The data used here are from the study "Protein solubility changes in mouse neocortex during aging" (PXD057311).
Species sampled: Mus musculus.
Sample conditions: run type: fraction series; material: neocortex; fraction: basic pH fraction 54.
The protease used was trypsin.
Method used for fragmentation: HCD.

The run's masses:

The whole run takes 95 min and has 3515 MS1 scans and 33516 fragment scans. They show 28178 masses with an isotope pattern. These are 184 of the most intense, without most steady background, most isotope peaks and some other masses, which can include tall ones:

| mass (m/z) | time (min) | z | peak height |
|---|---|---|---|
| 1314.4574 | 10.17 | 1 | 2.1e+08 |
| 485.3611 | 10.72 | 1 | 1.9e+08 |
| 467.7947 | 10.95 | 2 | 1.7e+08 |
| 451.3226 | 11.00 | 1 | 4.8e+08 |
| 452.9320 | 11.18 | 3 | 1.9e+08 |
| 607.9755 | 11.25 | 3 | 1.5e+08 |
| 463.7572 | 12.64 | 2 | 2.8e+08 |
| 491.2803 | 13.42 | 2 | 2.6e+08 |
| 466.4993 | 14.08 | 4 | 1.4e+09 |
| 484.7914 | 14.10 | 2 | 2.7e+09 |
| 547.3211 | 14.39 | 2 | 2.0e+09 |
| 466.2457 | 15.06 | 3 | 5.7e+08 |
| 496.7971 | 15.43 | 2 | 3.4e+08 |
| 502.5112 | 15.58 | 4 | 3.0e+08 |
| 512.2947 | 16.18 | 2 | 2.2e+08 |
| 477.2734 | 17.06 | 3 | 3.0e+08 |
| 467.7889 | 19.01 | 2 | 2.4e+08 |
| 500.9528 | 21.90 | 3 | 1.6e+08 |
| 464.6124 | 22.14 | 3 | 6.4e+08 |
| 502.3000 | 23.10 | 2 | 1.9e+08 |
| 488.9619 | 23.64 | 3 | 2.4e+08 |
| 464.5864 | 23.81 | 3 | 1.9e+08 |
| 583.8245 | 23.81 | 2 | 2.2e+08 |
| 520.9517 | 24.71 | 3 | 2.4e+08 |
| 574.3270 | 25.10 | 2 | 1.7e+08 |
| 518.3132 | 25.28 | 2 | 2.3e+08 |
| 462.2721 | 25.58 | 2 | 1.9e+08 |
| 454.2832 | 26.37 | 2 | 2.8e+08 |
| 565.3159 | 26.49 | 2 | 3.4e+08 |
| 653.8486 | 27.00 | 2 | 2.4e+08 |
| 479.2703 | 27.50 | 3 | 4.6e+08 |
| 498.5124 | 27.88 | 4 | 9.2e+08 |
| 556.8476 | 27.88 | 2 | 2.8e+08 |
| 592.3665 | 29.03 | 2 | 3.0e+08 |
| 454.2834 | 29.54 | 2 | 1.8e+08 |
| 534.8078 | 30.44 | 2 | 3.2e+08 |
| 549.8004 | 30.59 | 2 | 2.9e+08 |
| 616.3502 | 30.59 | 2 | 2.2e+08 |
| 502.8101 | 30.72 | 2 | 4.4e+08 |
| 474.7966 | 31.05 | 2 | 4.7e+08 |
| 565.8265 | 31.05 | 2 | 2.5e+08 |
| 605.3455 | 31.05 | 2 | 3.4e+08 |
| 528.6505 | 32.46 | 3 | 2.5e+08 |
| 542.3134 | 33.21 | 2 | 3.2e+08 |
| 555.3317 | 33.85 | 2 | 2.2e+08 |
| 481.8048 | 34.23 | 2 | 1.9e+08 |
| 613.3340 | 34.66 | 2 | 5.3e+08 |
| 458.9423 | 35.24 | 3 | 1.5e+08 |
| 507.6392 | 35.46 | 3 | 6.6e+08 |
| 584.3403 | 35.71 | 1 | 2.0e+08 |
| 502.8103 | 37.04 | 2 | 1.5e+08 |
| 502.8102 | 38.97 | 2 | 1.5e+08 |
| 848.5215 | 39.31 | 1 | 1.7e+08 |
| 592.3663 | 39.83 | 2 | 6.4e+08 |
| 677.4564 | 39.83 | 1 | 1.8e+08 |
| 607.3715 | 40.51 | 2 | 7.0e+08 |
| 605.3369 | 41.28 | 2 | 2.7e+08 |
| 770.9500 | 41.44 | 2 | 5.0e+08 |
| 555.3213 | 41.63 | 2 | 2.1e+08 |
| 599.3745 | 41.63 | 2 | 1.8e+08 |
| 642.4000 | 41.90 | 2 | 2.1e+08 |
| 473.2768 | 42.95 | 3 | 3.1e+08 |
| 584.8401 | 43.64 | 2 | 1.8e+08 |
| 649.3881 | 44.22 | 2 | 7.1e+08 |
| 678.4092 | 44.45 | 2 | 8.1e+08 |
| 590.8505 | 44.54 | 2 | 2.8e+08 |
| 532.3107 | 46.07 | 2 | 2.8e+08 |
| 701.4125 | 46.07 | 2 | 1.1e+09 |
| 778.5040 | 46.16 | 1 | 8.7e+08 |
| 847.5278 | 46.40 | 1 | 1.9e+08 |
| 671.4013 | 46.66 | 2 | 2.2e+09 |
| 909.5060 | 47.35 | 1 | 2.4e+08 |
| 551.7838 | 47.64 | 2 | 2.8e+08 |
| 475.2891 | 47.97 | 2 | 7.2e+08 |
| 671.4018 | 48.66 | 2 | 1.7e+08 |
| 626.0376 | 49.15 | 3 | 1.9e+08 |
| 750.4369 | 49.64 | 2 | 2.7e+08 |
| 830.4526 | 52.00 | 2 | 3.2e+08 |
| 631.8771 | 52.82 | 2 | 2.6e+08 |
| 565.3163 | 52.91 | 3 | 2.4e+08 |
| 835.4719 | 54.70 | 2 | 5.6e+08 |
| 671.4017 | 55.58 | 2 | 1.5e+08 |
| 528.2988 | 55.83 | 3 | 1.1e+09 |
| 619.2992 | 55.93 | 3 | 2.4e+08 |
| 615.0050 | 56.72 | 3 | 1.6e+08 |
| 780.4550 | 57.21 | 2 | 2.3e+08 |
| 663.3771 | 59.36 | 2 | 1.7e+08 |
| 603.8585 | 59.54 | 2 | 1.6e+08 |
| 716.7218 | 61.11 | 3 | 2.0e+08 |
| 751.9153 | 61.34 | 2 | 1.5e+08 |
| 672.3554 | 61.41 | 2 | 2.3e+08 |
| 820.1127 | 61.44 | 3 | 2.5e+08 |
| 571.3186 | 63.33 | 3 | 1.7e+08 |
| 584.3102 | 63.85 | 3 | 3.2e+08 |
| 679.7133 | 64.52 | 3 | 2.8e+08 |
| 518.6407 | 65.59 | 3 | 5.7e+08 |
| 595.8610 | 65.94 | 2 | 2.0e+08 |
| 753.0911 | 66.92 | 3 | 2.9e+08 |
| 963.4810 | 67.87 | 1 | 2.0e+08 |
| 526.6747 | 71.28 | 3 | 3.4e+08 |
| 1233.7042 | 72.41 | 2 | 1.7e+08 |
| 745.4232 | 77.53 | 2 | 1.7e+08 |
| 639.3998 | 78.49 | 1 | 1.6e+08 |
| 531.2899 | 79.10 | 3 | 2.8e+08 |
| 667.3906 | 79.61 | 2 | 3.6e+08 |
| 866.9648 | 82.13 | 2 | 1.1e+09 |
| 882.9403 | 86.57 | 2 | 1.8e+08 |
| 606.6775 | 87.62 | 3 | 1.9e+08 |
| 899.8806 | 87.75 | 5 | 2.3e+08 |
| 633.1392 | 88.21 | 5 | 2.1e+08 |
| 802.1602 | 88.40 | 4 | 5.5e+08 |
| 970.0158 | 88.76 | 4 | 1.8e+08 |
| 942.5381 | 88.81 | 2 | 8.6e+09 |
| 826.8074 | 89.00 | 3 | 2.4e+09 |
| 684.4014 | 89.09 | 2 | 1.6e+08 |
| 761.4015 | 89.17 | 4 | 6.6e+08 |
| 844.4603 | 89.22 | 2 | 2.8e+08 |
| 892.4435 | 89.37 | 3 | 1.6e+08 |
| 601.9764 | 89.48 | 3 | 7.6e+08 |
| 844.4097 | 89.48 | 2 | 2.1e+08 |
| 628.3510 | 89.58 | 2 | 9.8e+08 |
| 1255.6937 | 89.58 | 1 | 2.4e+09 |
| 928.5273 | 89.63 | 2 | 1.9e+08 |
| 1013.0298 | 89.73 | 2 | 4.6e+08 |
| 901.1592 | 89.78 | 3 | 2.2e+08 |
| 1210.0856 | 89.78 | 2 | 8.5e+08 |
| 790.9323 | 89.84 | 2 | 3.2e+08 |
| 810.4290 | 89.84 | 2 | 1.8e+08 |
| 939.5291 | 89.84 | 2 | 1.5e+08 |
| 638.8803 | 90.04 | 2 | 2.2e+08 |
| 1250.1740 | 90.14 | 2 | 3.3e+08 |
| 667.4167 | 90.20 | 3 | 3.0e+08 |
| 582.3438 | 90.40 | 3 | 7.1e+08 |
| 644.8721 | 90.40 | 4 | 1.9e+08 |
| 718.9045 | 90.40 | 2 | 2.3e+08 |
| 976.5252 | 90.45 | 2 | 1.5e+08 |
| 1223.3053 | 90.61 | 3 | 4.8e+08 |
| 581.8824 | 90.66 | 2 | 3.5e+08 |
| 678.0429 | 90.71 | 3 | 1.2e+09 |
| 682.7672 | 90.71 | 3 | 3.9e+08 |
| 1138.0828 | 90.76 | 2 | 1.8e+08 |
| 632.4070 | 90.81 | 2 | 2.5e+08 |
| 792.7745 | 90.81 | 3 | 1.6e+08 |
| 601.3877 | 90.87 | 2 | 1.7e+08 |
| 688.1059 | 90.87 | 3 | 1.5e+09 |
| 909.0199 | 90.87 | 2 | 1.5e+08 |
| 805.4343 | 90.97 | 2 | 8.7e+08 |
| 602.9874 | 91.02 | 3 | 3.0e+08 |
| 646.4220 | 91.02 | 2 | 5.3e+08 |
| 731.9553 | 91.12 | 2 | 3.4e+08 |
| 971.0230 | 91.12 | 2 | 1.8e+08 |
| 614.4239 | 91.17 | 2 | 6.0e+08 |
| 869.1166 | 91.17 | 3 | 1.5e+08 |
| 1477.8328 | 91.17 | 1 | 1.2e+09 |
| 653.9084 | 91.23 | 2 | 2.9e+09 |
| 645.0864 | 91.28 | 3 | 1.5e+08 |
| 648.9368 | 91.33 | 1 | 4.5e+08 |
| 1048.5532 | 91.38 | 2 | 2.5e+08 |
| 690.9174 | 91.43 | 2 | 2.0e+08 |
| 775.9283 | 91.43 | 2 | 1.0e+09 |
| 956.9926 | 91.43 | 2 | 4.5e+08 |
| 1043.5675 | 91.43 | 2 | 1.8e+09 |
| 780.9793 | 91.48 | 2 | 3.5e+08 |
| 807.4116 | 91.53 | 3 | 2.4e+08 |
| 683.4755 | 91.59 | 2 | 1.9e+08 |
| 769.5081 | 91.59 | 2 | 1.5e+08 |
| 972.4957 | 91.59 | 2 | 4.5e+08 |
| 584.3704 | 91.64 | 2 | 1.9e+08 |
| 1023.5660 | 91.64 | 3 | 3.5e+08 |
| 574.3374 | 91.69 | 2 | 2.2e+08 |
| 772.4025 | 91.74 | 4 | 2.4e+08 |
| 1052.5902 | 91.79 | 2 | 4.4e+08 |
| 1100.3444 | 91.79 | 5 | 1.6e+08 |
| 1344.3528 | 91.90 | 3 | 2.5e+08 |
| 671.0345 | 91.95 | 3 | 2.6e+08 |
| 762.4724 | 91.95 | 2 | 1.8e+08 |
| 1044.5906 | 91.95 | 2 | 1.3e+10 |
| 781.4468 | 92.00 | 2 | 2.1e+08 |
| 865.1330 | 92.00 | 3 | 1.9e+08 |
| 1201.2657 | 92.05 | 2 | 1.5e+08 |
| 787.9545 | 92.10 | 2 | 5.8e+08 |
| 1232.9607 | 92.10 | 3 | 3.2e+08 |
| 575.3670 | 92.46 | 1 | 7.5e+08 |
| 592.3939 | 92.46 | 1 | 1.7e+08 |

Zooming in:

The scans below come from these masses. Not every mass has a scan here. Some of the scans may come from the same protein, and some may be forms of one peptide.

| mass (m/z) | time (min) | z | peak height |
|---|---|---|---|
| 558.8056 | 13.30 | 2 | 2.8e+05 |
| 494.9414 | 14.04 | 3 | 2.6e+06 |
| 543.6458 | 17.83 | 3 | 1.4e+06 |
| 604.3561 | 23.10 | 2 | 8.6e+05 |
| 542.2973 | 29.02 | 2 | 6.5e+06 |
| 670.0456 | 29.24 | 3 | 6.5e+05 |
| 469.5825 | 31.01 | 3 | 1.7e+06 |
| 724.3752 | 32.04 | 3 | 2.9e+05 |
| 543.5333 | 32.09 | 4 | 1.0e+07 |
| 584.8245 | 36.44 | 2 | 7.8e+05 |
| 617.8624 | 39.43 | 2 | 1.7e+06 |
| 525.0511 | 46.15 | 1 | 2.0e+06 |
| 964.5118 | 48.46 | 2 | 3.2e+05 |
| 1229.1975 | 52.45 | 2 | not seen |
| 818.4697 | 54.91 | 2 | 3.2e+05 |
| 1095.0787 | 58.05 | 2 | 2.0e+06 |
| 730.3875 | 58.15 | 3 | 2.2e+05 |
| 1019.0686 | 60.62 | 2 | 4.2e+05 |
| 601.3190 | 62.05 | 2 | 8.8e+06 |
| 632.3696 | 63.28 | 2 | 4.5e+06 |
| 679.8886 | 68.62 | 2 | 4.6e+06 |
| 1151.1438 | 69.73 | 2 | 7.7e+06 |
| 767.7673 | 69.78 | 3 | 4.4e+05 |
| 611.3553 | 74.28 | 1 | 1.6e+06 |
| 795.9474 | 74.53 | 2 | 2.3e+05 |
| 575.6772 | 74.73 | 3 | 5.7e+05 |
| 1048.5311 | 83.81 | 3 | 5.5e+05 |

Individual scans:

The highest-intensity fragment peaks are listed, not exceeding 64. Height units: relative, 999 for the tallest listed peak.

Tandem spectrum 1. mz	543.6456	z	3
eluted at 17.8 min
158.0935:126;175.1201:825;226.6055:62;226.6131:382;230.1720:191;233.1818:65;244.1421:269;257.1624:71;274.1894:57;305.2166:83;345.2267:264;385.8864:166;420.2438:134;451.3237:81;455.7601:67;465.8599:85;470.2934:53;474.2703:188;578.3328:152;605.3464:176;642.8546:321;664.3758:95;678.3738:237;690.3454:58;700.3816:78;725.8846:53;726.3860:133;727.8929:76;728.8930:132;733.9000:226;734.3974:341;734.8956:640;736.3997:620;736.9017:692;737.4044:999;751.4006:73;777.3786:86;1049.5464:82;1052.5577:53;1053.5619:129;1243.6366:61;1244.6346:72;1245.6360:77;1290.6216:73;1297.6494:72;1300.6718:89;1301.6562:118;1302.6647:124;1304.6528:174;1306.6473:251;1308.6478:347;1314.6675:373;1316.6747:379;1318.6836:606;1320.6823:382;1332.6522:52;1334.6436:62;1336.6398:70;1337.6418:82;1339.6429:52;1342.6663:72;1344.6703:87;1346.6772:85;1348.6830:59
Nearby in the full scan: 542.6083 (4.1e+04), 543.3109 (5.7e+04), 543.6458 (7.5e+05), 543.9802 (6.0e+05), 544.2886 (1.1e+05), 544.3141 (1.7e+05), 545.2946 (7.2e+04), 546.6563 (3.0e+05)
Matched peaks: 158.0935 [y1-NH3], 175.1201 [y1], 257.1624 [y2-NH3], 274.1894 [y2], 305.2166 [intact tag], 345.2267 [y3], 420.2438 [b1], 470.2934 [b3++], 474.2703 [y4], 578.3328 [b5++], 605.3464 [y8++], 642.8546 [b6++], 678.3738 [b7++], 690.3454 [y6], 777.3786 [y7]
Sequence: (+304.21)-DK(+304.21)SSEEAVR - firm, 99%
From: Tubulin polymerization-promoting protein (Tppp, Q7TQD2)

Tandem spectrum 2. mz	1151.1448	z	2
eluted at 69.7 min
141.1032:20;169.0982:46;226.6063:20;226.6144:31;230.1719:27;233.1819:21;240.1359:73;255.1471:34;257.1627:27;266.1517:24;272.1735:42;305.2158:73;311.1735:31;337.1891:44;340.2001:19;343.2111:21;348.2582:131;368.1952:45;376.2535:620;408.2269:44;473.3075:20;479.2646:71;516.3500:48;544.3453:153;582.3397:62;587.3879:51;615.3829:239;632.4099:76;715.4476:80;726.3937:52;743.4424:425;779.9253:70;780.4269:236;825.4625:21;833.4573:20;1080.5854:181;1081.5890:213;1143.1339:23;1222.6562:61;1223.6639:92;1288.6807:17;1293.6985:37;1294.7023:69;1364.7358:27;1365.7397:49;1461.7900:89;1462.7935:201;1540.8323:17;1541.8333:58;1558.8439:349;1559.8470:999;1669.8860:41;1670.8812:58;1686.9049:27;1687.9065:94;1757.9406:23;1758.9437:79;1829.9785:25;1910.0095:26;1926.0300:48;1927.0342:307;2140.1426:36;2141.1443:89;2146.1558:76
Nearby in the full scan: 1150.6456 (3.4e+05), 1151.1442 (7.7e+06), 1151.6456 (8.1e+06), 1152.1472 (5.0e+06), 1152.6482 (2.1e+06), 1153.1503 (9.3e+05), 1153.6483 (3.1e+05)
Matched peaks: 141.1032 [internal PA-CO], 169.0982 [internal PA], 240.1359 [internal PAA], 255.1471 [y2-NH3], 266.1517 [internal PPA], 272.1735 [y2], 305.2158 [intact tag], 311.1735 [internal PAAA], 337.1891 [internal PPAA], 343.2111 [y3], 348.2582 [a1], 368.1952 [internal PAAQ], 376.2535 [b1], 408.2269 [internal PPAAA], 473.3075 [b2], 479.2646 [internal PPAAAA], 516.3500 [a3], 544.3453 [b3], 582.3397 [y6], 587.3879 [a4], 615.3829 [b4], 715.4476 [a5], 726.3937 [y8], 743.4424 [b5], 779.9253 [y18++], 825.4625 [y9], 1080.5854 [y12], 1081.5890 [y12 iso1], 1222.6562 [y14], 1293.6985 [y15], 1364.7358 [y16], 1461.7900 [y17], 1540.8323 [y18-H2O], 1558.8439 [y18], 1669.8860 [y19-NH3], 1670.8812 [y19-NH3 iso1], 1686.9049 [y19], 1757.9406 [y20], 1926.0300 [y22]
Sequence: (+304.21)-APAAQPPAAAAPSAVGSPAAAPR - firm, 99%
From: Coiled-coil-helix-coiled-coil-helix domain-containing protein 2 (Chchd2, Q9D1L0)

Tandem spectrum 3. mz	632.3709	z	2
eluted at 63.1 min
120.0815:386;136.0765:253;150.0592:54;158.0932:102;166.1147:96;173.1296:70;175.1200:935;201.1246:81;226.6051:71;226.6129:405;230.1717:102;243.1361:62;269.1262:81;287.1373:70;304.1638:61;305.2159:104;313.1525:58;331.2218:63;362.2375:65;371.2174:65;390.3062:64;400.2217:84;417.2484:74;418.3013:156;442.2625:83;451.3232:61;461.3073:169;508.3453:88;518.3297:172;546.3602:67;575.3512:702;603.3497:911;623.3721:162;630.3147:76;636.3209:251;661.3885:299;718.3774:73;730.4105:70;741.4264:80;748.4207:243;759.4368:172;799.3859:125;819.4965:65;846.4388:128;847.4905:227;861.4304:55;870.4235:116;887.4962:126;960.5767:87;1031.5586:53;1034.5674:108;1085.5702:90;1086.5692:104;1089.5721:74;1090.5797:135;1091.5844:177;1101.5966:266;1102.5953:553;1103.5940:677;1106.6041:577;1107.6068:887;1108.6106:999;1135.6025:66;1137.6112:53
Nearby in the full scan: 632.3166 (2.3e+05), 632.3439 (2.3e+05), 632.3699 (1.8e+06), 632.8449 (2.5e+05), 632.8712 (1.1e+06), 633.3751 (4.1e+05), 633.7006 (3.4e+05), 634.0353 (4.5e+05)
Matched peaks: 158.0932 [y1-NH3], 175.1200 [y1], 287.1373 [y2-NH3], 304.1638 [y2], 305.2159 [intact tag], 390.3062 [a1], 400.2217 [y3-NH3], 417.2484 [y3], 418.3013 [b1], 546.3602 [b2], 603.3497 [y5], 661.3885 [b3], 718.3774 [y6], 730.4105 [b4-H2O], 748.4207 [b4], 819.4965 [a5], 846.4388 [y7], 847.4905 [b5], 960.5767 [b6]
Sequence: (+304.21)-LQDSVLER - firm, 99%
From: Golgi phosphoprotein 3-like (Golph3l, Q8R088)

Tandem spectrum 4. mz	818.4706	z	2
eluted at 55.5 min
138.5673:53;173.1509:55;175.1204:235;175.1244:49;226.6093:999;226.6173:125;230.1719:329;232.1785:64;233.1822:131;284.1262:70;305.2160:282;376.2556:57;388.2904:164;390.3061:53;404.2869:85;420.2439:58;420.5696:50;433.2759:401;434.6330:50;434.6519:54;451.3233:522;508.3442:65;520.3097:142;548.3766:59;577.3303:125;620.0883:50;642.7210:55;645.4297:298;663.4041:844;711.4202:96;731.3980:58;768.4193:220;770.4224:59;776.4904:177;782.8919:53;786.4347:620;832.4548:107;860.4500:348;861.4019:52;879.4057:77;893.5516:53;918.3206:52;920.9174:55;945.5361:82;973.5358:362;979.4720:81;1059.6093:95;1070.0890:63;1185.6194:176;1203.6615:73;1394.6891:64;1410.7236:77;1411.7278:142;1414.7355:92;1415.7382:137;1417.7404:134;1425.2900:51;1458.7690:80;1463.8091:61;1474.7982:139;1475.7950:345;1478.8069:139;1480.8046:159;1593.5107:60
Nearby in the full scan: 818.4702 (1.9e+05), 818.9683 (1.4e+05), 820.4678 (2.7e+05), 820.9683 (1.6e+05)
Matched peaks: 284.1262 [internal PGE], 305.2160 [intact tag], 433.2759 [b1], 451.3233 [y1], 520.3097 [b2], 577.3303 [b3], 663.4041 [y3], 776.4904 [y4], 832.4548 [a6], 860.4500 [b6], 945.5361 [y6-NH3], 973.5358 [b7], 1059.6093 [y7], 1185.6194 [b9], 1203.6615 [y9]
Sequence: (+304.21)-QSGPGELPDK(+304.21) - firm, 99%
From: Protocadherin alpha-10 (Pcdha10, Q91Y20) (or a close relative)

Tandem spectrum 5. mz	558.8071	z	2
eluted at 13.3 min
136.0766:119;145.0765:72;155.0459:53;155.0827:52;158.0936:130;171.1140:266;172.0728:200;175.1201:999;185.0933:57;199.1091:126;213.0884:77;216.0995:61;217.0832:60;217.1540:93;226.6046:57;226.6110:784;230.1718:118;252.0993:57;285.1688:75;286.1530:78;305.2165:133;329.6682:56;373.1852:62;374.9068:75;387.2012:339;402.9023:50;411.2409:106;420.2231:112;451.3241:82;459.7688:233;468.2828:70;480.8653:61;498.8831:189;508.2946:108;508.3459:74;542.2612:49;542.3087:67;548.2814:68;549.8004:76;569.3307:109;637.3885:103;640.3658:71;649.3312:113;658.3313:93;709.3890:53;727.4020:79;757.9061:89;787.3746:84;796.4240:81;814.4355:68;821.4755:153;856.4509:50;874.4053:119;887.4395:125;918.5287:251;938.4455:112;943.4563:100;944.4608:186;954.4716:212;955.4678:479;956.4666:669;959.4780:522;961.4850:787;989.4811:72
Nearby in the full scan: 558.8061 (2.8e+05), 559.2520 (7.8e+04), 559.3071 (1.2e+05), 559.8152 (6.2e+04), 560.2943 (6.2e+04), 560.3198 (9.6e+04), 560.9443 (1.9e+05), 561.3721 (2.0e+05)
Matched peaks: 136.0766 [immonium Y], 158.0936 [y1-NH3], 175.1201 [y1], 285.1688 [y2-H2O], 286.1530 [y2-NH3], 305.2165 [intact tag], 373.1852 [y3-NH3], 468.2828 [b1], 548.2814 [y5], 549.8004 [precursor-H2O++], 569.3307 [b2], 640.3658 [b3], 649.3312 [y6], 709.3890 [b4-H2O], 727.4020 [b4], 796.4240 [b5-H2O], 814.4355 [b5]
Sequence: (+304.21)-YTASSQR - firm, 99%
From: Xylosyl- and glucuronyltransferase LARGE1 (Large1, Q9Z1M7)

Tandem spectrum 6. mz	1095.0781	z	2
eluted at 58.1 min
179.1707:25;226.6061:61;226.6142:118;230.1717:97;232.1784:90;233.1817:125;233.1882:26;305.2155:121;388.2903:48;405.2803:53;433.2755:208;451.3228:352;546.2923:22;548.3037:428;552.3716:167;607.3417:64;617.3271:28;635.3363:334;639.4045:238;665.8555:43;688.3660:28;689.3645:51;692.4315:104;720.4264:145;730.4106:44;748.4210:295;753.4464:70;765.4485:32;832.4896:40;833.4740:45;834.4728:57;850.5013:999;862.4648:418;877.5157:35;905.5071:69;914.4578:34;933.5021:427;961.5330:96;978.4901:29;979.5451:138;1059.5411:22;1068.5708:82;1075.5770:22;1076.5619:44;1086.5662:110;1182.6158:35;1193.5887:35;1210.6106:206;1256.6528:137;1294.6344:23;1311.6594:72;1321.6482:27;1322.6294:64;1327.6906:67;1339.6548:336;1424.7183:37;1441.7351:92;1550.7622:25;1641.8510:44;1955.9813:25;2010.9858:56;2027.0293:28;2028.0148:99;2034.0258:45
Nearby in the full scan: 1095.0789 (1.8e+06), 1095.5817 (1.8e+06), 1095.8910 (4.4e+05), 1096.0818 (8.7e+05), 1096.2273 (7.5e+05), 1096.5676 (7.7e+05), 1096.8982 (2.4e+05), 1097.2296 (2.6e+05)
Matched peaks: 305.2155 [intact tag], 405.2803 [a1], 433.2755 [b1], 451.3228 [y1], 548.3037 [b2], 552.3716 [y2], 607.3417 [a3], 617.3271 [b3-H2O], 635.3363 [b3], 639.4045 [y3], 720.4264 [a4], 730.4106 [b4-H2O], 748.4210 [b4], 753.4464 [y4], 832.4896 [y5-H2O], 833.4740 [y5-NH3], 834.4728 [a5], 850.5013 [y5], 862.4648 [b5], 905.5071 [a6], 933.5021 [b6], 961.5330 [y6-H2O], 979.5451 [y6], 1075.5770 [y7-H2O], 1076.5619 [y7-NH3], 1086.5662 [precursor-NH3++], 1182.6158 [a8], 1193.5887 [b8-NH3], 1210.6106 [b8], 1256.6528 [y8], 1311.6594 [a9], 1321.6482 [b9-H2O], 1322.6294 [b9-NH3], 1327.6906 [y9], 1339.6548 [b9], 1424.7183 [y10-NH3], 1441.7351 [y10], 1550.7622 [b11], 1641.8510 [y12]
Sequence: (+304.21)-QDSINAYNEPNSTK(+304.21) - firm, 99%
From: SWI/SNF-related matrix-associated actin-dependent regulator of chromatin subfamily A member 5 (Smarca5, Q91ZW3)

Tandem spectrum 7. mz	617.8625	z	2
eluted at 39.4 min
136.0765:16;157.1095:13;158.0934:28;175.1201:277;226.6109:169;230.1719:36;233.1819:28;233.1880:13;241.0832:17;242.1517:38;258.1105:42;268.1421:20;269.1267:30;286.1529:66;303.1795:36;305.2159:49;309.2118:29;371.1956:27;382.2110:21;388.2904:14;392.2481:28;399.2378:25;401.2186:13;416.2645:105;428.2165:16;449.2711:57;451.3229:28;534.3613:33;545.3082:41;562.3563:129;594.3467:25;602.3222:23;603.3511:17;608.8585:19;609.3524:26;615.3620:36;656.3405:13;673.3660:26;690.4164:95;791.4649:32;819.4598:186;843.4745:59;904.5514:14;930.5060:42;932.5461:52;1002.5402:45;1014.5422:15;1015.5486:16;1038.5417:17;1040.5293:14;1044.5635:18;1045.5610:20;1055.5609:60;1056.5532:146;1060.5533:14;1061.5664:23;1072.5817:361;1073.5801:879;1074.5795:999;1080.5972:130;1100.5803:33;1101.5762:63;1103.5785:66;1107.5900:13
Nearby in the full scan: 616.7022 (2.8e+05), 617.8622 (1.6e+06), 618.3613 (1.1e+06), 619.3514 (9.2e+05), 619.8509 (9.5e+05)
Matched peaks: 157.1095 [y1-H2O], 158.0934 [y1-NH3], 175.1201 [y1], 286.1529 [y2-NH3], 303.1795 [y2], 305.2159 [intact tag], 371.1956 [internal IQE], 392.2481 [b1], 399.2378 [y3-NH3], 416.2645 [y3], 428.2165 [internal GIQE], 449.2711 [b2], 534.3613 [a3], 545.3082 [y4], 562.3563 [b3], 608.8585 [precursor-H2O++], 609.3524 [precursor-NH3++], 656.3405 [y5-NH3], 673.3660 [y5], 690.4164 [b4], 791.4649 [a5], 819.4598 [b5], 843.4745 [y7], 904.5514 [a6], 932.5461 [b6]
Sequence: (+304.21)-SGIQELQR - firm, 99%
From: Myeloid leukemia factor 1 (Mlf1, Q9QWV4)

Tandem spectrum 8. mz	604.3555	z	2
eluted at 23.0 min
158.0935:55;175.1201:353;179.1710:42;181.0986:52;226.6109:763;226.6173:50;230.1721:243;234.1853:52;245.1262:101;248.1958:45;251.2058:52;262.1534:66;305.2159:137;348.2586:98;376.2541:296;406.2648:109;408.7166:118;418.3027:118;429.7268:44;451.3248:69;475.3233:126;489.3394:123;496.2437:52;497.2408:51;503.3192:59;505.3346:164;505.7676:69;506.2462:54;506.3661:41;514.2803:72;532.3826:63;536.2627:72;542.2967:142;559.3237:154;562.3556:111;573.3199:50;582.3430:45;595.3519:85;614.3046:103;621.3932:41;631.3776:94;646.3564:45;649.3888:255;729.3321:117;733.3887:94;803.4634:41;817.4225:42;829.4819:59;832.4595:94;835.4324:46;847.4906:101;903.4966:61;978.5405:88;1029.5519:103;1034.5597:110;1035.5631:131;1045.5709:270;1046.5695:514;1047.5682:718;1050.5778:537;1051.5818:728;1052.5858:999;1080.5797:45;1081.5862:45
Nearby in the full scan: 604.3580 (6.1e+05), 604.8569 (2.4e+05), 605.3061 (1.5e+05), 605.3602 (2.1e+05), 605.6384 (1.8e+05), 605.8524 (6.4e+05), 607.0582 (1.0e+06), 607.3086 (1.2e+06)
Matched peaks: 158.0935 [y1-NH3], 175.1201 [y1], 245.1262 [y2-NH3], 262.1534 [y2], 305.2159 [intact tag], 348.2586 [a1], 376.2541 [b1], 475.3233 [b2], 542.2967 [y5-NH3], 559.3237 [y5], 562.3556 [b3], 595.3519 [precursor-H2O++], 621.3932 [a4], 631.3776 [b4-H2O], 646.3564 [y6], 649.3888 [b4], 733.3887 [y7], 829.4819 [b6-H2O], 832.4595 [y8], 847.4906 [b6]
Sequence: (+304.21)-AVSSPTVSR - firm, 99%
From: Tubulin polymerization-promoting protein (Tppp, Q7TQD2)

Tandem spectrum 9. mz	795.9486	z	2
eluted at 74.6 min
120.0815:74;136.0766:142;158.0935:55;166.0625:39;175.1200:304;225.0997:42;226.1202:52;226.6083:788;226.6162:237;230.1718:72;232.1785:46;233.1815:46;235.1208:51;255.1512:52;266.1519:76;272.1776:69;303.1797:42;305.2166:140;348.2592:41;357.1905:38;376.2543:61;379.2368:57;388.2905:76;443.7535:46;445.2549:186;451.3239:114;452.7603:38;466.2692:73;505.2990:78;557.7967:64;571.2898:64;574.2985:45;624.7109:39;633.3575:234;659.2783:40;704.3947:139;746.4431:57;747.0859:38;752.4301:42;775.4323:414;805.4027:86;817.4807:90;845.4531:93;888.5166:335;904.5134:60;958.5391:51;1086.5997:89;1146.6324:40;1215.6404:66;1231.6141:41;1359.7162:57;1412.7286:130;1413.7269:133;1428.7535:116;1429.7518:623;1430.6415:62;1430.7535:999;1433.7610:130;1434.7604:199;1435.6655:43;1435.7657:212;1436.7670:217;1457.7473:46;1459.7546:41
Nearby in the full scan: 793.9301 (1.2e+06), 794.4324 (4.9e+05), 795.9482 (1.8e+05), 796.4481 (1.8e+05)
Matched peaks: 158.0935 [y1-NH3], 175.1200 [y1], 303.1797 [y2], 305.2166 [intact tag], 348.2592 [a1], 357.1905 [y3-NH3], 376.2543 [b1], 445.2549 [y4], 505.2990 [b2], 574.2985 [y5], 633.3575 [b3], 746.4431 [b4], 817.4807 [b5], 845.4531 [y8], 904.5134 [b6], 958.5391 [y9], 1086.5997 [y10], 1146.6324 [b8], 1215.6404 [y11]
Sequence: (+304.21)-AEQLASLEAAQR - firm, 99%
From: Tight junction protein ZO-3 (Tjp3, Q9QXY1)

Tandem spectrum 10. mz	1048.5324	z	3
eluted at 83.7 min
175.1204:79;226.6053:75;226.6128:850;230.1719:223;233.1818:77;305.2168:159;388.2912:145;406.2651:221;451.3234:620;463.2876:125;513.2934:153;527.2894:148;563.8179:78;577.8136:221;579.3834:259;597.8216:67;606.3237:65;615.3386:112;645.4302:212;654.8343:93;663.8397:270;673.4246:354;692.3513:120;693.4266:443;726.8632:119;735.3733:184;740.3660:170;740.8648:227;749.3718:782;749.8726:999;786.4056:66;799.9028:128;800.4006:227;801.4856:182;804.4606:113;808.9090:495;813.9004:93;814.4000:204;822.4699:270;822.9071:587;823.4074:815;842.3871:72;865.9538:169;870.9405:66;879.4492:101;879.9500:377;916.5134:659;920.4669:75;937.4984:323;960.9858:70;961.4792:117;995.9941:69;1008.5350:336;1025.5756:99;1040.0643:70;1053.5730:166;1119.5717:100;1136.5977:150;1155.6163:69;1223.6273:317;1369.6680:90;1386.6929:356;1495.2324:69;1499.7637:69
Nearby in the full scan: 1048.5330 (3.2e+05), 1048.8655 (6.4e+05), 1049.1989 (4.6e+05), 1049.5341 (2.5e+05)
Matched peaks: 305.2168 [intact tag], 406.2651 [b1], 451.3234 [y1], 463.2876 [b2], 527.2894 [b7++], 577.8136 [b8++], 579.3834 [y2], 606.3237 [b9++], 645.4302 [a4], 654.8343 [b10-H2O++], 663.8397 [b10++], 673.4246 [b4], 692.3513 [b11++], 693.4266 [y3], 740.3660 [b12-H2O++], 740.8648 [b12-NH3++], 749.3718 [b12++], 749.8726 [b12++ iso1], 801.4856 [b5], 804.4606 [y4-H2O], 813.9004 [b13-H2O++], 814.4000 [b13-NH3++], 822.4699 [y4], 822.9071 [b13++], 823.4074 [b13++ iso1], 870.9405 [b14-NH3++], 879.4492 [b14++], 916.5134 [b6], 920.4669 [y5-NH3], 937.4984 [y5], 960.9858 [b15++], 961.4792 [b15++ iso1], 1008.5350 [y6], 1025.5756 [a7], 1053.5730 [b7], 1119.5717 [y7-NH3], 1136.5977 [y7], 1223.6273 [y8], 1369.6680 [y22++], 1386.6929 [y9]
Sequence: (+304.21)-TGPIQDHTGDGNFIYSQADENQK(+304.21) - firm, 99%
From: Neuropilin-1 (Nrp1, P97333)

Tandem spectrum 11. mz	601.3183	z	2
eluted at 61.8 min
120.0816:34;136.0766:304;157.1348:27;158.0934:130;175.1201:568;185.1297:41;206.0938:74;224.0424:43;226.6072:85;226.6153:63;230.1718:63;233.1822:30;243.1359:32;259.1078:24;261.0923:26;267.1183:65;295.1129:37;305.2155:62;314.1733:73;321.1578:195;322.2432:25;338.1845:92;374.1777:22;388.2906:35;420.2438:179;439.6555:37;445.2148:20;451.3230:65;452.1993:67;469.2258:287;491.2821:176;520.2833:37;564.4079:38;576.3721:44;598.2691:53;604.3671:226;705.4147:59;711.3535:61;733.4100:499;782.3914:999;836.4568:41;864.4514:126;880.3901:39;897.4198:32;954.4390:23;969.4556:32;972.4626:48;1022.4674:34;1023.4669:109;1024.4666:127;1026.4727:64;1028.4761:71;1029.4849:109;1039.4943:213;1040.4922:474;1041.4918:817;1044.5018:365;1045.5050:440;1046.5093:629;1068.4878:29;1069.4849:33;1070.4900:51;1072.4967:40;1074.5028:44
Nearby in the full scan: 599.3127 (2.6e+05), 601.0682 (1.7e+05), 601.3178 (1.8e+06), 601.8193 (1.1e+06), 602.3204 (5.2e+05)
Matched peaks: 136.0766 [immonium Y], 157.1348 [internal AL-CO], 158.0934 [y1-NH3], 175.1201 [y1], 185.1297 [internal AL], 243.1359 [internal LE], 261.0923 [internal EM], 267.1183 [internal MY-CO], 295.1129 [internal MY], 305.2155 [intact tag], 314.1733 [internal ALE], 321.1578 [y2-NH3], 338.1845 [y2], 374.1777 [internal LEM], 420.2438 [b1], 445.2148 [internal ALEM], 452.1993 [y3-NH3], 469.2258 [y3], 491.2821 [b2], 576.3721 [a3], 598.2691 [y4], 604.3671 [b3], 705.4147 [a4], 711.3535 [y5], 733.4100 [b4], 782.3914 [y6], 836.4568 [a5], 864.4514 [b5]
Sequence: (+304.21)-DALEMYR - firm, 99%
From: Diacylglycerol kinase iota (Dgki, D3YWQ0)

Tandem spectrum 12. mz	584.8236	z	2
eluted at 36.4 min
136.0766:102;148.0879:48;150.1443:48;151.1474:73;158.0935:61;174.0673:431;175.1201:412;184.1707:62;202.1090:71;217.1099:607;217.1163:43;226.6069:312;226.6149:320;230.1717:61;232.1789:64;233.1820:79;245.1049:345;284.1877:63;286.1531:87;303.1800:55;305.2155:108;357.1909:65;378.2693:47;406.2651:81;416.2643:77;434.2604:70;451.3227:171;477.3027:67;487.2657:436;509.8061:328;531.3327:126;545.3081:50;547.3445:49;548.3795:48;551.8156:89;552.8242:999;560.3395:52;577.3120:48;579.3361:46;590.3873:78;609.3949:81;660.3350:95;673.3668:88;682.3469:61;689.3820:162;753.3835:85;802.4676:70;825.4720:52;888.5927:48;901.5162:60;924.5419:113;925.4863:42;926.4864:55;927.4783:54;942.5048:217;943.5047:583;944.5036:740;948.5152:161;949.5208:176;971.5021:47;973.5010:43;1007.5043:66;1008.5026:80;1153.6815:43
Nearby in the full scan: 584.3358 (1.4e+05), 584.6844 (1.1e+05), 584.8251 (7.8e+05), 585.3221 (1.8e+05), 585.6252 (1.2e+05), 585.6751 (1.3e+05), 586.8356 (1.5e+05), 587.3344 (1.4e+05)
Matched peaks: 158.0935 [y1-NH3], 175.1201 [y1], 286.1531 [y2-NH3], 303.1800 [y2], 305.2155 [intact tag], 378.2693 [a1], 406.2651 [b1], 416.2643 [y3], 477.3027 [b2], 545.3081 [y4], 552.8242 [precursor-CH4SO++], 560.3395 [b3-CH4SO], 689.3820 [b4-CH4SO], 753.3835 [b4], 802.4676 [b5-CH4SO]
Sequence: (+304.21)-TAM(+15.99)ELQR - good, 90%
From: SWI/SNF-related matrix-associated actin-dependent regulator of chromatin subfamily A member 5 (Smarca5, Q91ZW3)

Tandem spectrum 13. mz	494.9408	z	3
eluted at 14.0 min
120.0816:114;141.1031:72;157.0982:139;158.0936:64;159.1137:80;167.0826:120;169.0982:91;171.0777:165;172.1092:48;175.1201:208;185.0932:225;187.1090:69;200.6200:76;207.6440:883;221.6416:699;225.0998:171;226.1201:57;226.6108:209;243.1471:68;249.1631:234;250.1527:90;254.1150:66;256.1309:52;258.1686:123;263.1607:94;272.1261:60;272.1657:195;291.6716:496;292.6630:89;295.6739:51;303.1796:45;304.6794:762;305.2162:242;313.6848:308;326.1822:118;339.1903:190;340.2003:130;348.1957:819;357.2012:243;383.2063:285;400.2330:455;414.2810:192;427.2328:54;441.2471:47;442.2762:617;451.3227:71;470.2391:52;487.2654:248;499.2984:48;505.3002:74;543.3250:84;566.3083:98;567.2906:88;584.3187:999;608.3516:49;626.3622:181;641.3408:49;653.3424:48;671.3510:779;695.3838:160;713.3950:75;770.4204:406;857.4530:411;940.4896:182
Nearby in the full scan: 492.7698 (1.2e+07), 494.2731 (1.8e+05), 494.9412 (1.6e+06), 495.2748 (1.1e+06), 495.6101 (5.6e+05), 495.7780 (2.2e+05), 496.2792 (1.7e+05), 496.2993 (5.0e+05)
Matched peaks: 200.6200 [y3++], 221.6416 [b1++], 226.1201 [y2-H2O], 256.1309 [internal SPA], 304.6794 [b3-H2O++], 305.2162 [intact tag], 313.6848 [b3++], 340.2003 [b4-H2O++], 383.2063 [y3-NH3], 400.2330 [y3], 414.2810 [a1], 442.2762 [b1], 470.2391 [y4-NH3], 487.2654 [y4], 608.3516 [b3-H2O], 626.3622 [b3], 857.4530 [y8]
Sequence: (+304.21)-HSPAGLESRPQ - fair, 80%
From: PC-esterase domain-containing protein 1B (Pced1b, Q8BGX1), if the peptide is right

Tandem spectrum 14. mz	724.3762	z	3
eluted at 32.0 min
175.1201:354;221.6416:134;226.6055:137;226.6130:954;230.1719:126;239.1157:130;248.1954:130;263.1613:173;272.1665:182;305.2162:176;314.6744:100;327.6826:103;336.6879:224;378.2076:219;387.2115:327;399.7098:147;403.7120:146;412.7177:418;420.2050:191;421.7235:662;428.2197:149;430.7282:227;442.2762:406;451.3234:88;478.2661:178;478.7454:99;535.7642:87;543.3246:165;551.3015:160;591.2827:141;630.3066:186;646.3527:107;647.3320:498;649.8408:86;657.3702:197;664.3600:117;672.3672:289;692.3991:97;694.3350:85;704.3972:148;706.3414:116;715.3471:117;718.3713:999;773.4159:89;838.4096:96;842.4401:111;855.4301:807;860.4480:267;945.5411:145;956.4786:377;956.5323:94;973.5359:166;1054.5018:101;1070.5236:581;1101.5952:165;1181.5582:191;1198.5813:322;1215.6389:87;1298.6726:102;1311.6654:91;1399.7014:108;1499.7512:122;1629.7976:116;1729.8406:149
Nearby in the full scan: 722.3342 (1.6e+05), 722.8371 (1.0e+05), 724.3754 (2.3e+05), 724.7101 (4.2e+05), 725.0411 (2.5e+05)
Matched peaks: 175.1201 [y1], 221.6416 [b1++], 239.1157 [internal TH], 263.1613 [b2-H2O++], 272.1665 [b2++], 305.2162 [intact tag], 327.6826 [b3-H2O++], 336.6879 [b3++], 378.2076 [b4-H2O++], 387.2115 [b4++], 420.2050 [y3], 421.7235 [b5-H2O++], 428.2197 [y7++], 430.7282 [b5++], 442.2762 [b1], 478.2661 [b6-H2O++], 478.7454 [y8++], 535.7642 [y9++], 543.3246 [b2], 551.3015 [b7++], 591.2827 [y10-NH3++], 630.3066 [y5-NH3], 647.3320 [y5], 649.8408 [b9-H2O++], 672.3672 [b3], 718.3713 [y6], 773.4159 [b4], 838.4096 [y7-NH3], 842.4401 [b5-H2O], 855.4301 [y7], 860.4480 [b5], 945.5411 [a6], 956.4786 [y8], 973.5359 [b6], 1070.5236 [y9], 1101.5952 [b7], 1181.5582 [y10-NH3], 1198.5813 [y10], 1215.6389 [b8], 1298.6726 [b9-H2O], 1311.6654 [y11], 1499.7512 [y13], 1729.8406 [y15]
Sequence: (+304.21)-HTETSLQNTHANLNMR - firm, 99%
From: Gamma-aminobutyric acid receptor subunit alpha-4 (Gabra4, Q9D6F4)

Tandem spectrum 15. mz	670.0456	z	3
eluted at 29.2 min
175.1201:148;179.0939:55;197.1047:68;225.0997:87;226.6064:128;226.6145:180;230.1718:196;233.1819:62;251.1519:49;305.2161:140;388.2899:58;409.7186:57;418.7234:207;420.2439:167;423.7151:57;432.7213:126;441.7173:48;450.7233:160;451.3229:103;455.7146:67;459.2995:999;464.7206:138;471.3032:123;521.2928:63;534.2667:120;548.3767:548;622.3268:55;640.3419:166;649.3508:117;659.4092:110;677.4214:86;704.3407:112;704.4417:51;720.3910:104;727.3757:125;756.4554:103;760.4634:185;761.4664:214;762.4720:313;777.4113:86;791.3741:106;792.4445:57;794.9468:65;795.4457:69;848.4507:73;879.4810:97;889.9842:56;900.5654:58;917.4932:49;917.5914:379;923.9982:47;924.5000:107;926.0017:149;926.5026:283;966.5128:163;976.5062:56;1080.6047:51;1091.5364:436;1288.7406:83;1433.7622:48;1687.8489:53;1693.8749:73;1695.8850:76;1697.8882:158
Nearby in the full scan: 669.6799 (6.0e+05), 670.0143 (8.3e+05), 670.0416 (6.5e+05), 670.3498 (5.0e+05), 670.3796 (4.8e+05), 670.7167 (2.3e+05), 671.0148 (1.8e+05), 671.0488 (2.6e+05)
Matched peaks: 175.1201 [y1], 305.2161 [intact tag], 420.2439 [b1], 459.2995 [y5++], 521.2928 [b2], 649.3508 [b3], 704.4417 [y3-NH3], 720.3910 [b4], 777.4113 [b5], 794.9468 [y12++], 795.4457 [y12++ iso1], 848.4507 [b6], 900.5654 [y5-NH3], 917.5914 [y5], 976.5062 [b7], 1091.5364 [b8], 1288.7406 [y9]
Sequence: (+304.21)-DTQAGAQDPVNK(+304.21)R - firm, 99%
From: DENN domain-containing protein 4C (Dennd4c, A6H8H2)
Further peaks fit a co-eluting peptide: (+304.21)-M(+15.99)HDSHLSSDEPK(+304.21), 3+, precursor 669.68. Ions: 451.3229 [y1], 548.3767 [y2], 677.4214 [y3], 704.3407 [b3], 791.3741 [b4], 792.4445 [y4], 879.4810 [y5], 966.5128 [y6]

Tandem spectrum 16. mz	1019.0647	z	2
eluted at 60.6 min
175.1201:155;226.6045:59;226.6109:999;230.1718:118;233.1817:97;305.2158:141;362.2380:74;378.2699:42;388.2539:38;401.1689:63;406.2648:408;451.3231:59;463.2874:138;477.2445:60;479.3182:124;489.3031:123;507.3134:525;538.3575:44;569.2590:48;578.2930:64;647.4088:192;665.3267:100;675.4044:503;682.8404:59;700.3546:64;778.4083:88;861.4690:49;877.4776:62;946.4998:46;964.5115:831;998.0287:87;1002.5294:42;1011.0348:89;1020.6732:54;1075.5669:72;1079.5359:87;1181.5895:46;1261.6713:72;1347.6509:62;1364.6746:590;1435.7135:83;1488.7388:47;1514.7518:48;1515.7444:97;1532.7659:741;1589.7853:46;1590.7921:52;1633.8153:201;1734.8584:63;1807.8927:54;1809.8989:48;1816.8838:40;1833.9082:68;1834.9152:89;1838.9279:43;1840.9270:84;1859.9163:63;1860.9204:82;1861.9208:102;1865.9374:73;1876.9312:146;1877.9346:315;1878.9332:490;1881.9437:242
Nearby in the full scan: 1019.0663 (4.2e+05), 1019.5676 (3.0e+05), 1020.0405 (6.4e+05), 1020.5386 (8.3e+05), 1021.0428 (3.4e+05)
Matched peaks: 305.2158 [intact tag], 451.3231 [y1], 538.3575 [y2], 675.4044 [y3], 861.4690 [b5], 1633.8153 [y12]
Sequence: (+304.21)-VNEVDVSEVSHSK(+304.21) - good, 90%
From: Disks large homolog 2 (Dlg2, Q91XM9)

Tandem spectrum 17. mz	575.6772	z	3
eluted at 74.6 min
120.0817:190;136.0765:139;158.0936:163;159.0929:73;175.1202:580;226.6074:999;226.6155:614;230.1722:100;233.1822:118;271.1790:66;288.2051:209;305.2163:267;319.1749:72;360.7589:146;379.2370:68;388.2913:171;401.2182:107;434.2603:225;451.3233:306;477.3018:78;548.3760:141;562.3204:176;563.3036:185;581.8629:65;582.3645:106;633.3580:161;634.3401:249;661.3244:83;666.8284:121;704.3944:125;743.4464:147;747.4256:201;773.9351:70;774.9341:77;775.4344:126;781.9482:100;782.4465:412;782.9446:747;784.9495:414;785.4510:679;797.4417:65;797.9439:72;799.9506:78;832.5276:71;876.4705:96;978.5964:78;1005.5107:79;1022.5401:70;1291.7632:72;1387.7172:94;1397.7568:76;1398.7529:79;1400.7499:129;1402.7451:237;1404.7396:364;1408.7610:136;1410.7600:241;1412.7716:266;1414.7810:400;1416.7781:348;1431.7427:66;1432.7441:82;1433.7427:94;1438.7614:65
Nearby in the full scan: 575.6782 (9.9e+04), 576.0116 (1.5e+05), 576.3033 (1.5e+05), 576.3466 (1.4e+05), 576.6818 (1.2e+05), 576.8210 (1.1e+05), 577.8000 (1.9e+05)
Matched peaks: 158.0936 [y1-NH3], 175.1202 [y1], 271.1790 [y2-NH3], 288.2051 [y2], 305.2163 [intact tag], 360.7589 [y3++], 434.2603 [b1], 563.3036 [b2], 581.8629 [y7++], 634.3401 [b3], 747.4256 [b4], 832.5276 [y4-NH3], 876.4705 [b5], 978.5964 [y5], 1005.5107 [b6], 1291.7632 [y8]
Sequence: (+304.21)-EEALEEK(+304.21)LR - firm, 99%
From: Diacylglycerol kinase iota (Dgki, D3YWQ0)

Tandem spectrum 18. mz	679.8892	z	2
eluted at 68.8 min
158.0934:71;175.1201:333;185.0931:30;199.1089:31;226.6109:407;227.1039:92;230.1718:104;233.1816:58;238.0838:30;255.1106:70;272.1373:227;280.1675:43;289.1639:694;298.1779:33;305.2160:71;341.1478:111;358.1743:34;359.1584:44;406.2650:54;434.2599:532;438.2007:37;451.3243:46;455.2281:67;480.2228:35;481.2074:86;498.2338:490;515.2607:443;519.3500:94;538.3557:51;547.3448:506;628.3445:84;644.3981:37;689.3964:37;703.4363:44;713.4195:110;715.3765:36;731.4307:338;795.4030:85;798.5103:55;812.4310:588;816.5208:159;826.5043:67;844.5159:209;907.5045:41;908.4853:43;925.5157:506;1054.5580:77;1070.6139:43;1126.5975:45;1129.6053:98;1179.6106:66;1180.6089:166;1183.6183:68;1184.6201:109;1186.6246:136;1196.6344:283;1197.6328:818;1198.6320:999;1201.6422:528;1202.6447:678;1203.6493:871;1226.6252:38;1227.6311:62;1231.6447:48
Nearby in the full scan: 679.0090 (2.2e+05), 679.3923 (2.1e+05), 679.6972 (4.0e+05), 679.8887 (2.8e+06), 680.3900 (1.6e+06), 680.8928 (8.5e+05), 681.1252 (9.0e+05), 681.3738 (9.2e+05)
Matched peaks: 158.0934 [y1-NH3], 175.1201 [y1], 185.0931 [internal PS], 199.1089 [internal PE-CO], 227.1039 [internal PE], 272.1373 [y2-NH3], 280.1675 [internal LPS-H2O], 289.1639 [y2], 298.1779 [internal LPS], 305.2160 [intact tag], 341.1478 [internal PEN], 406.2650 [a1], 434.2599 [b1], 498.2338 [y4-NH3], 515.2607 [y4], 519.3500 [a2], 547.3448 [b2], 628.3445 [y5], 644.3981 [b3], 703.4363 [a4], 713.4195 [b4-H2O], 715.3765 [y6], 731.4307 [b4], 795.4030 [y7-NH3], 812.4310 [y7], 816.5208 [a5], 826.5043 [b5-H2O], 844.5159 [b5], 907.5045 [y8-H2O], 908.4853 [y8-NH3], 925.5157 [y8], 1070.6139 [b7]
Sequence: (+304.21)-ELPSIPENR - firm, 99%
From: DENN domain-containing protein 1A (Dennd1a, Q8K382)

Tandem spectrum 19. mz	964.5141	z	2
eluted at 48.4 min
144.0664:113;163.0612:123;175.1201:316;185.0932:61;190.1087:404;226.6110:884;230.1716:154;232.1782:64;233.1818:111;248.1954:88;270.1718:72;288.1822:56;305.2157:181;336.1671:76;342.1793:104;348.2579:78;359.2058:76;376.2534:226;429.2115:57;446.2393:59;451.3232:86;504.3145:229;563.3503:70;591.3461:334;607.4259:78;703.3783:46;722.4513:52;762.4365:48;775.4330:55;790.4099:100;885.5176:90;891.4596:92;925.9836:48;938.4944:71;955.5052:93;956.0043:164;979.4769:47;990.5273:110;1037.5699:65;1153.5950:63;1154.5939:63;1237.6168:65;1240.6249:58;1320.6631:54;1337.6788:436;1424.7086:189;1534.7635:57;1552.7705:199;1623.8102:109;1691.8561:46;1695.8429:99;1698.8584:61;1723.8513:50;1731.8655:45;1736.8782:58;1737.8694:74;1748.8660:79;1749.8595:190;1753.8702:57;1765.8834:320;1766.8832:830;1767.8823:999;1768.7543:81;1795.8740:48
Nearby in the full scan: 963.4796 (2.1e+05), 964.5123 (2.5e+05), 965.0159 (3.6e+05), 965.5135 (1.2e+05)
Matched peaks: 175.1201 [y1], 305.2157 [intact tag], 342.1793 [y3-NH3], 348.2579 [a1], 359.2058 [y3], 376.2534 [b1], 429.2115 [y4-NH3], 446.2393 [y4], 504.3145 [b2], 563.3503 [a3], 591.3461 [b3], 703.3783 [y7], 775.4330 [b5], 790.4099 [y8], 891.4596 [y9], 938.4944 [b6], 955.5052 [precursor-H2O++], 956.0043 [precursor-NH3++], 990.5273 [y10], 1037.5699 [b7], 1153.5950 [y11], 1154.5939 [y11 iso1], 1240.6249 [y12], 1320.6631 [y13-NH3], 1337.6788 [y13], 1424.7086 [y14], 1534.7635 [y15-H2O], 1552.7705 [y15], 1736.8782 [b15-NH3], 1737.8694 [b15-NH3 iso1]
Sequence: (+304.21)-AQSPSYVTSTGVSPSR - firm, 99%
From: Plakophilin-4 (Pkp4, Q68FH0)

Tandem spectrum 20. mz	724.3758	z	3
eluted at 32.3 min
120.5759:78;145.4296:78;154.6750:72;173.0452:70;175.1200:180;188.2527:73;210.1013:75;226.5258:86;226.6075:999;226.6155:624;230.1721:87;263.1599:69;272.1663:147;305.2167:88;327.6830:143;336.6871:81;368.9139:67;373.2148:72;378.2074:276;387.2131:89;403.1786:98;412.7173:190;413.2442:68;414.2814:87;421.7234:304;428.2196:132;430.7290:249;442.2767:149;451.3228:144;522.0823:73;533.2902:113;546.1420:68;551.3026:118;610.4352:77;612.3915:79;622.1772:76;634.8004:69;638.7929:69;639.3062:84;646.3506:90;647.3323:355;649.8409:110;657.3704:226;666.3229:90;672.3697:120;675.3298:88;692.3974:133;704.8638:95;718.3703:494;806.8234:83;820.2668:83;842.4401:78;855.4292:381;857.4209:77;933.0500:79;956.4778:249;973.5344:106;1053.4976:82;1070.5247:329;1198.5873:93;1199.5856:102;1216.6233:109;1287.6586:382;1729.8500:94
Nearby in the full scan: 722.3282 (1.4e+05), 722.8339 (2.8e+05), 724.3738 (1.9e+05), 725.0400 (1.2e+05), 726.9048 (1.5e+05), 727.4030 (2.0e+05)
The same precursor as scan 14 and at about the same time. Shared peaks include scan 14's y5, y6, y7, y7++, y8, y9, y10 and y15.
Matched peaks: 175.1200 [y1], 263.1599 [b2-H2O++], 272.1663 [b2++], 305.2167 [intact tag], 327.6830 [b3-H2O++], 336.6871 [b3++], 378.2074 [b4-H2O++], 387.2131 [b4++], 403.1786 [y3-NH3], 414.2814 [a1], 421.7234 [b5-H2O++], 428.2196 [y7++], 430.7290 [b5++], 442.2767 [b1], 533.2902 [y4], 551.3026 [b7++], 647.3323 [y5], 649.8409 [b9-H2O++], 672.3697 [b3], 718.3703 [y6], 842.4401 [b5-H2O], 855.4292 [y7], 956.4778 [y8], 973.5344 [b6], 1053.4976 [y9-NH3], 1070.5247 [y9], 1198.5873 [y10], 1199.5856 [y10 iso1], 1729.8500 [y15]
Sequence: (+304.21)-HTETSLQNTHANLNMR - firm, 99%
From: Gamma-aminobutyric acid receptor subunit alpha-4 (Gabra4, Q9D6F4)

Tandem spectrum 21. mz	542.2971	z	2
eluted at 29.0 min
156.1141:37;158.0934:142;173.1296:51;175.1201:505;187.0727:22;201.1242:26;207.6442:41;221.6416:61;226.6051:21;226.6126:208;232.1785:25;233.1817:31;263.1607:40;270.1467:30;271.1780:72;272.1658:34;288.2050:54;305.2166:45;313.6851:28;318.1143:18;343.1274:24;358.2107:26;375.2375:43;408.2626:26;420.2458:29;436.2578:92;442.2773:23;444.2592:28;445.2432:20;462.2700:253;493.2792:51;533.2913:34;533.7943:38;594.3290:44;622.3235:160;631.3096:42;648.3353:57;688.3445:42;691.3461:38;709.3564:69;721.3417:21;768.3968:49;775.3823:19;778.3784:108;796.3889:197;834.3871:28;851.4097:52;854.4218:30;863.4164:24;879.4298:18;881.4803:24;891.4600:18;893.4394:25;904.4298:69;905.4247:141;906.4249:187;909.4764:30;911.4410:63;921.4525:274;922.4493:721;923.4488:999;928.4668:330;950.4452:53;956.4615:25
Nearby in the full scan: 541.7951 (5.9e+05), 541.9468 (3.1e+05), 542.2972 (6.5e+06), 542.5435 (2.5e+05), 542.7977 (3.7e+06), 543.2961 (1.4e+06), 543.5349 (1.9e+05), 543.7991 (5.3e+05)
Matched peaks: 158.0934 [y1-NH3], 175.1201 [y1], 271.1780 [y2-NH3], 288.2050 [y2], 305.2166 [intact tag], 358.2107 [y3-NH3], 375.2375 [y3], 408.2626 [a1], 436.2578 [b1], 444.2592 [y4-H2O], 445.2432 [y4-NH3], 462.2700 [y4], 493.2792 [b2], 533.2913 [precursor-H2O++], 533.7943 [precursor-H2O++ iso1], 594.3290 [a3], 622.3235 [b3], 631.3096 [y6-NH3], 648.3353 [y6], 691.3461 [b4-H2O], 709.3564 [b4], 768.3968 [a5], 778.3784 [b5-H2O], 796.3889 [b5], 881.4803 [a6], 891.4600 [b6-H2O], 909.4764 [b6]
Sequence: (+304.21)-MGESSLR - firm, 99%
From: SWI/SNF-related matrix-associated actin-dependent regulator of chromatin subfamily A member 5 (Smarca5, Q91ZW3) (or a close relative)

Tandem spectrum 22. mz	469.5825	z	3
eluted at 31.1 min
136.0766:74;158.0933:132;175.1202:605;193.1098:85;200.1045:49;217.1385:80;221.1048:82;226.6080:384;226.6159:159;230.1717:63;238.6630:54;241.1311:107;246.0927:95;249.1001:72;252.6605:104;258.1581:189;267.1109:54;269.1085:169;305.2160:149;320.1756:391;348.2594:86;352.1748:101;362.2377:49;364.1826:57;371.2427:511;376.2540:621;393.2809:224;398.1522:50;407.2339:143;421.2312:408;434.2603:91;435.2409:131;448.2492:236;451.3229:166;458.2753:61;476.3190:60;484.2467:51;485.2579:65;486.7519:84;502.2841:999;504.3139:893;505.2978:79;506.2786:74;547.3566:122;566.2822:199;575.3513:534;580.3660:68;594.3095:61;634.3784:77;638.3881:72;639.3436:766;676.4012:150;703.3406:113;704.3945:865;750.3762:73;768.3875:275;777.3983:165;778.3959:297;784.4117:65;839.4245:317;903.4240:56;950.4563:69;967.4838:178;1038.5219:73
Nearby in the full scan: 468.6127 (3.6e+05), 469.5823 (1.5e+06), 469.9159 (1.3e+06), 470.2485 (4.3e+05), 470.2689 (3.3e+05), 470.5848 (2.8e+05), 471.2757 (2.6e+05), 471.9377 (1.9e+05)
Matched peaks: 158.0933 [y1-NH3], 175.1202 [y1], 258.1581 [y2-CH4SO], 305.2160 [intact tag], 320.1756 [y5-CH4SO++], 348.2594 [a1], 352.1748 [y5++], 371.2427 [y3-CH4SO], 376.2540 [b1], 398.1522 [internal EHM], 421.2312 [b5++], 435.2409 [y3], 448.2492 [precursor-CH4SO+++], 476.3190 [a2], 486.7519 [b6++], 502.2841 [y4-CH4SO], 504.3139 [b2], 547.3566 [a3], 566.2822 [y4], 575.3513 [b3], 639.3436 [y5-CH4SO], 676.4012 [a4], 703.3406 [y5], 704.3945 [b4], 768.3875 [y6-CH4SO], 839.4245 [y7-CH4SO], 903.4240 [y7], 967.4838 [y8-CH4SO]
Sequence: (+304.21)-AQAEHMLM(+15.99)R - firm, 98%
From: 1-phosphatidylinositol 4,5-bisphosphate phosphodiesterase gamma-1 (Plcg1, Q62077)

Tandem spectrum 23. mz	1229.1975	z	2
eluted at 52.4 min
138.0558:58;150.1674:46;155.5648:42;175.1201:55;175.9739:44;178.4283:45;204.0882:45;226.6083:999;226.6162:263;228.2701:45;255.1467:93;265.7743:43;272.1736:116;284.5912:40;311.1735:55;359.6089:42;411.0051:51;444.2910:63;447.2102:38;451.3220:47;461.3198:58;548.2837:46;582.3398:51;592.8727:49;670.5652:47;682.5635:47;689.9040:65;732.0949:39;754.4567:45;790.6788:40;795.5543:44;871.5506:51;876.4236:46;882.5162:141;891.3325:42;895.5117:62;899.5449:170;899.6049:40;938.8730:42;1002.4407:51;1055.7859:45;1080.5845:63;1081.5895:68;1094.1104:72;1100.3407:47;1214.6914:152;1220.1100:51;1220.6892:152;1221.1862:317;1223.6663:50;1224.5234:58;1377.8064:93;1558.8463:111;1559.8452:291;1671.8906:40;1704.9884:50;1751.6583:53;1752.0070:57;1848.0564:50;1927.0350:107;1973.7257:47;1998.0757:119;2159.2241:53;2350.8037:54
Compared with scan 2, this peptide measures about 156.11 Da heavier. Shared peaks include scan 2's y2, y6, y12 and y18. Shifted by that mass: that scan's b5 to 899.5449 (b6 here).
Matched peaks: 175.1201 [y1], 255.1467 [y2-NH3], 272.1736 [y2], 311.1735 [internal APAA], 461.3198 [b1], 582.3398 [y6], 754.4567 [b5-NH3], 871.5506 [a6], 882.5162 [b6-NH3], 899.5449 [b6], 1080.5845 [y12], 1081.5895 [y12 iso1], 1220.6892 [precursor-NH3++], 1221.1862 [precursor-NH3++ iso1], 1377.8064 [b12], 1558.8463 [y18]
Sequence: (+304.21)-RAPAAQPPAAAAPSAVGSPAAAPR - good, 90%
From: Coiled-coil-helix-coiled-coil-helix domain-containing protein 2 (Chchd2, Q9D1L0)

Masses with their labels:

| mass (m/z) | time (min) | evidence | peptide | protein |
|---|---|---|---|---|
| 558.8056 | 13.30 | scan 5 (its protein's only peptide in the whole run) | (+304.21)-YTASSQR | Large1 (rests on one peptide) |
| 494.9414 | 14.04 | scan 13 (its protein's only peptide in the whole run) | (+304.21)-HSPAGLESRPQ (uncertain) | Pced1b, if the peptide is right (rests on one peptide) |
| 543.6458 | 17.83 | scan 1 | (+304.21)-DK(+304.21)SSEEAVR | Tppp |
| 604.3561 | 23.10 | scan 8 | (+304.21)-AVSSPTVSR | Tppp |
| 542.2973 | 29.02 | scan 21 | (+304.21)-MGESSLR | Smarca5 (or a close relative) |
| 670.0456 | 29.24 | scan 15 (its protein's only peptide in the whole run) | (+304.21)-DTQAGAQDPVNK(+304.21)R | Dennd4c (rests on one peptide) |
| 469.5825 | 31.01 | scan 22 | (+304.21)-AQAEHMLM(+15.99)R | Plcg1 |
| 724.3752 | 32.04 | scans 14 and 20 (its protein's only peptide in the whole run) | (+304.21)-HTETSLQNTHANLNMR | Gabra4 (rests on one peptide) |
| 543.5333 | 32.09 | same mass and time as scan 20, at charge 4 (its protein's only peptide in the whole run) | (+304.21)-HTETSLQNTHANLNMR | Gabra4 (rests on one peptide) |
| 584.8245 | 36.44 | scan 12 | (+304.21)-TAM(+15.99)ELQR | Smarca5 |
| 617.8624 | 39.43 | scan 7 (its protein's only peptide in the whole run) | (+304.21)-SGIQELQR | Mlf1 (rests on one peptide) |
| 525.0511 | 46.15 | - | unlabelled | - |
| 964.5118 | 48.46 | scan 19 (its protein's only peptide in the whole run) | (+304.21)-AQSPSYVTSTGVSPSR | Pkp4 (rests on one peptide) |
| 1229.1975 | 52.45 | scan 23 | (+304.21)-RAPAAQPPAAAAPSAVGSPAAAPR | Chchd2 |
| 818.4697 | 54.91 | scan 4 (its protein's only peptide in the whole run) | (+304.21)-QSGPGELPDK(+304.21) | Pcdha10 (or a close relative) (rests on one peptide) |
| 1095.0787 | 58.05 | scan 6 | (+304.21)-QDSINAYNEPNSTK(+304.21) | Smarca5 |
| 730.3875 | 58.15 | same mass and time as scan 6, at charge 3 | (+304.21)-QDSINAYNEPNSTK(+304.21) | Smarca5 |
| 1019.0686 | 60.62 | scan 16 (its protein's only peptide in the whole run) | (+304.21)-VNEVDVSEVSHSK(+304.21) | Dlg2 (rests on one peptide) |
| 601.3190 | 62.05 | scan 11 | (+304.21)-DALEMYR | Dgki |
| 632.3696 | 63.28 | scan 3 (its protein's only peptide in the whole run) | (+304.21)-LQDSVLER | Golph3l (rests on one peptide) |
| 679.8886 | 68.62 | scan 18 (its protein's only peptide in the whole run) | (+304.21)-ELPSIPENR | Dennd1a (rests on one peptide) |
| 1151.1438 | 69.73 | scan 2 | (+304.21)-APAAQPPAAAAPSAVGSPAAAPR | Chchd2 |
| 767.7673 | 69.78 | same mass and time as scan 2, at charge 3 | (+304.21)-APAAQPPAAAAPSAVGSPAAAPR | Chchd2 |
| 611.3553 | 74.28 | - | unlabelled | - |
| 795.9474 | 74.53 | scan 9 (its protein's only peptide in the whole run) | (+304.21)-AEQLASLEAAQR | Tjp3 (rests on one peptide) |
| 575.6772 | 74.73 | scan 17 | (+304.21)-EEALEEK(+304.21)LR | Dgki |
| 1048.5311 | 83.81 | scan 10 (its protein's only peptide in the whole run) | (+304.21)-TGPIQDHTGDGNFIYSQADENQK(+304.21) | Nrp1 (rests on one peptide) |

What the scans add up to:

- Scans 1 and 8: 2 peptides of Tubulin polymerization-promoting protein (Tppp, Q7TQD2). These scans cover residues 129-137 and 156-164 of its 218 residues.
- Scans 2 and 23: 2 peptides of Coiled-coil-helix-coiled-coil-helix domain-containing protein 2 (Chchd2, Q9D1L0). These scans cover residues 28-51 of its 153 residues.
- Scans 6, 12 and 21: 3 peptides of SWI/SNF-related matrix-associated actin-dependent regulator of chromatin subfamily A member 5 (Smarca5, Q91ZW3). These scans cover residues 538-551, 694-700 and 992-998 of its 1051 residues. 1 of the peptides could also come from a close relative.
- Scans 11 and 17: 2 peptides of Diacylglycerol kinase iota (Dgki, D3YWQ0). These scans cover residues 110-118 and 411-417 of its 1050 residues.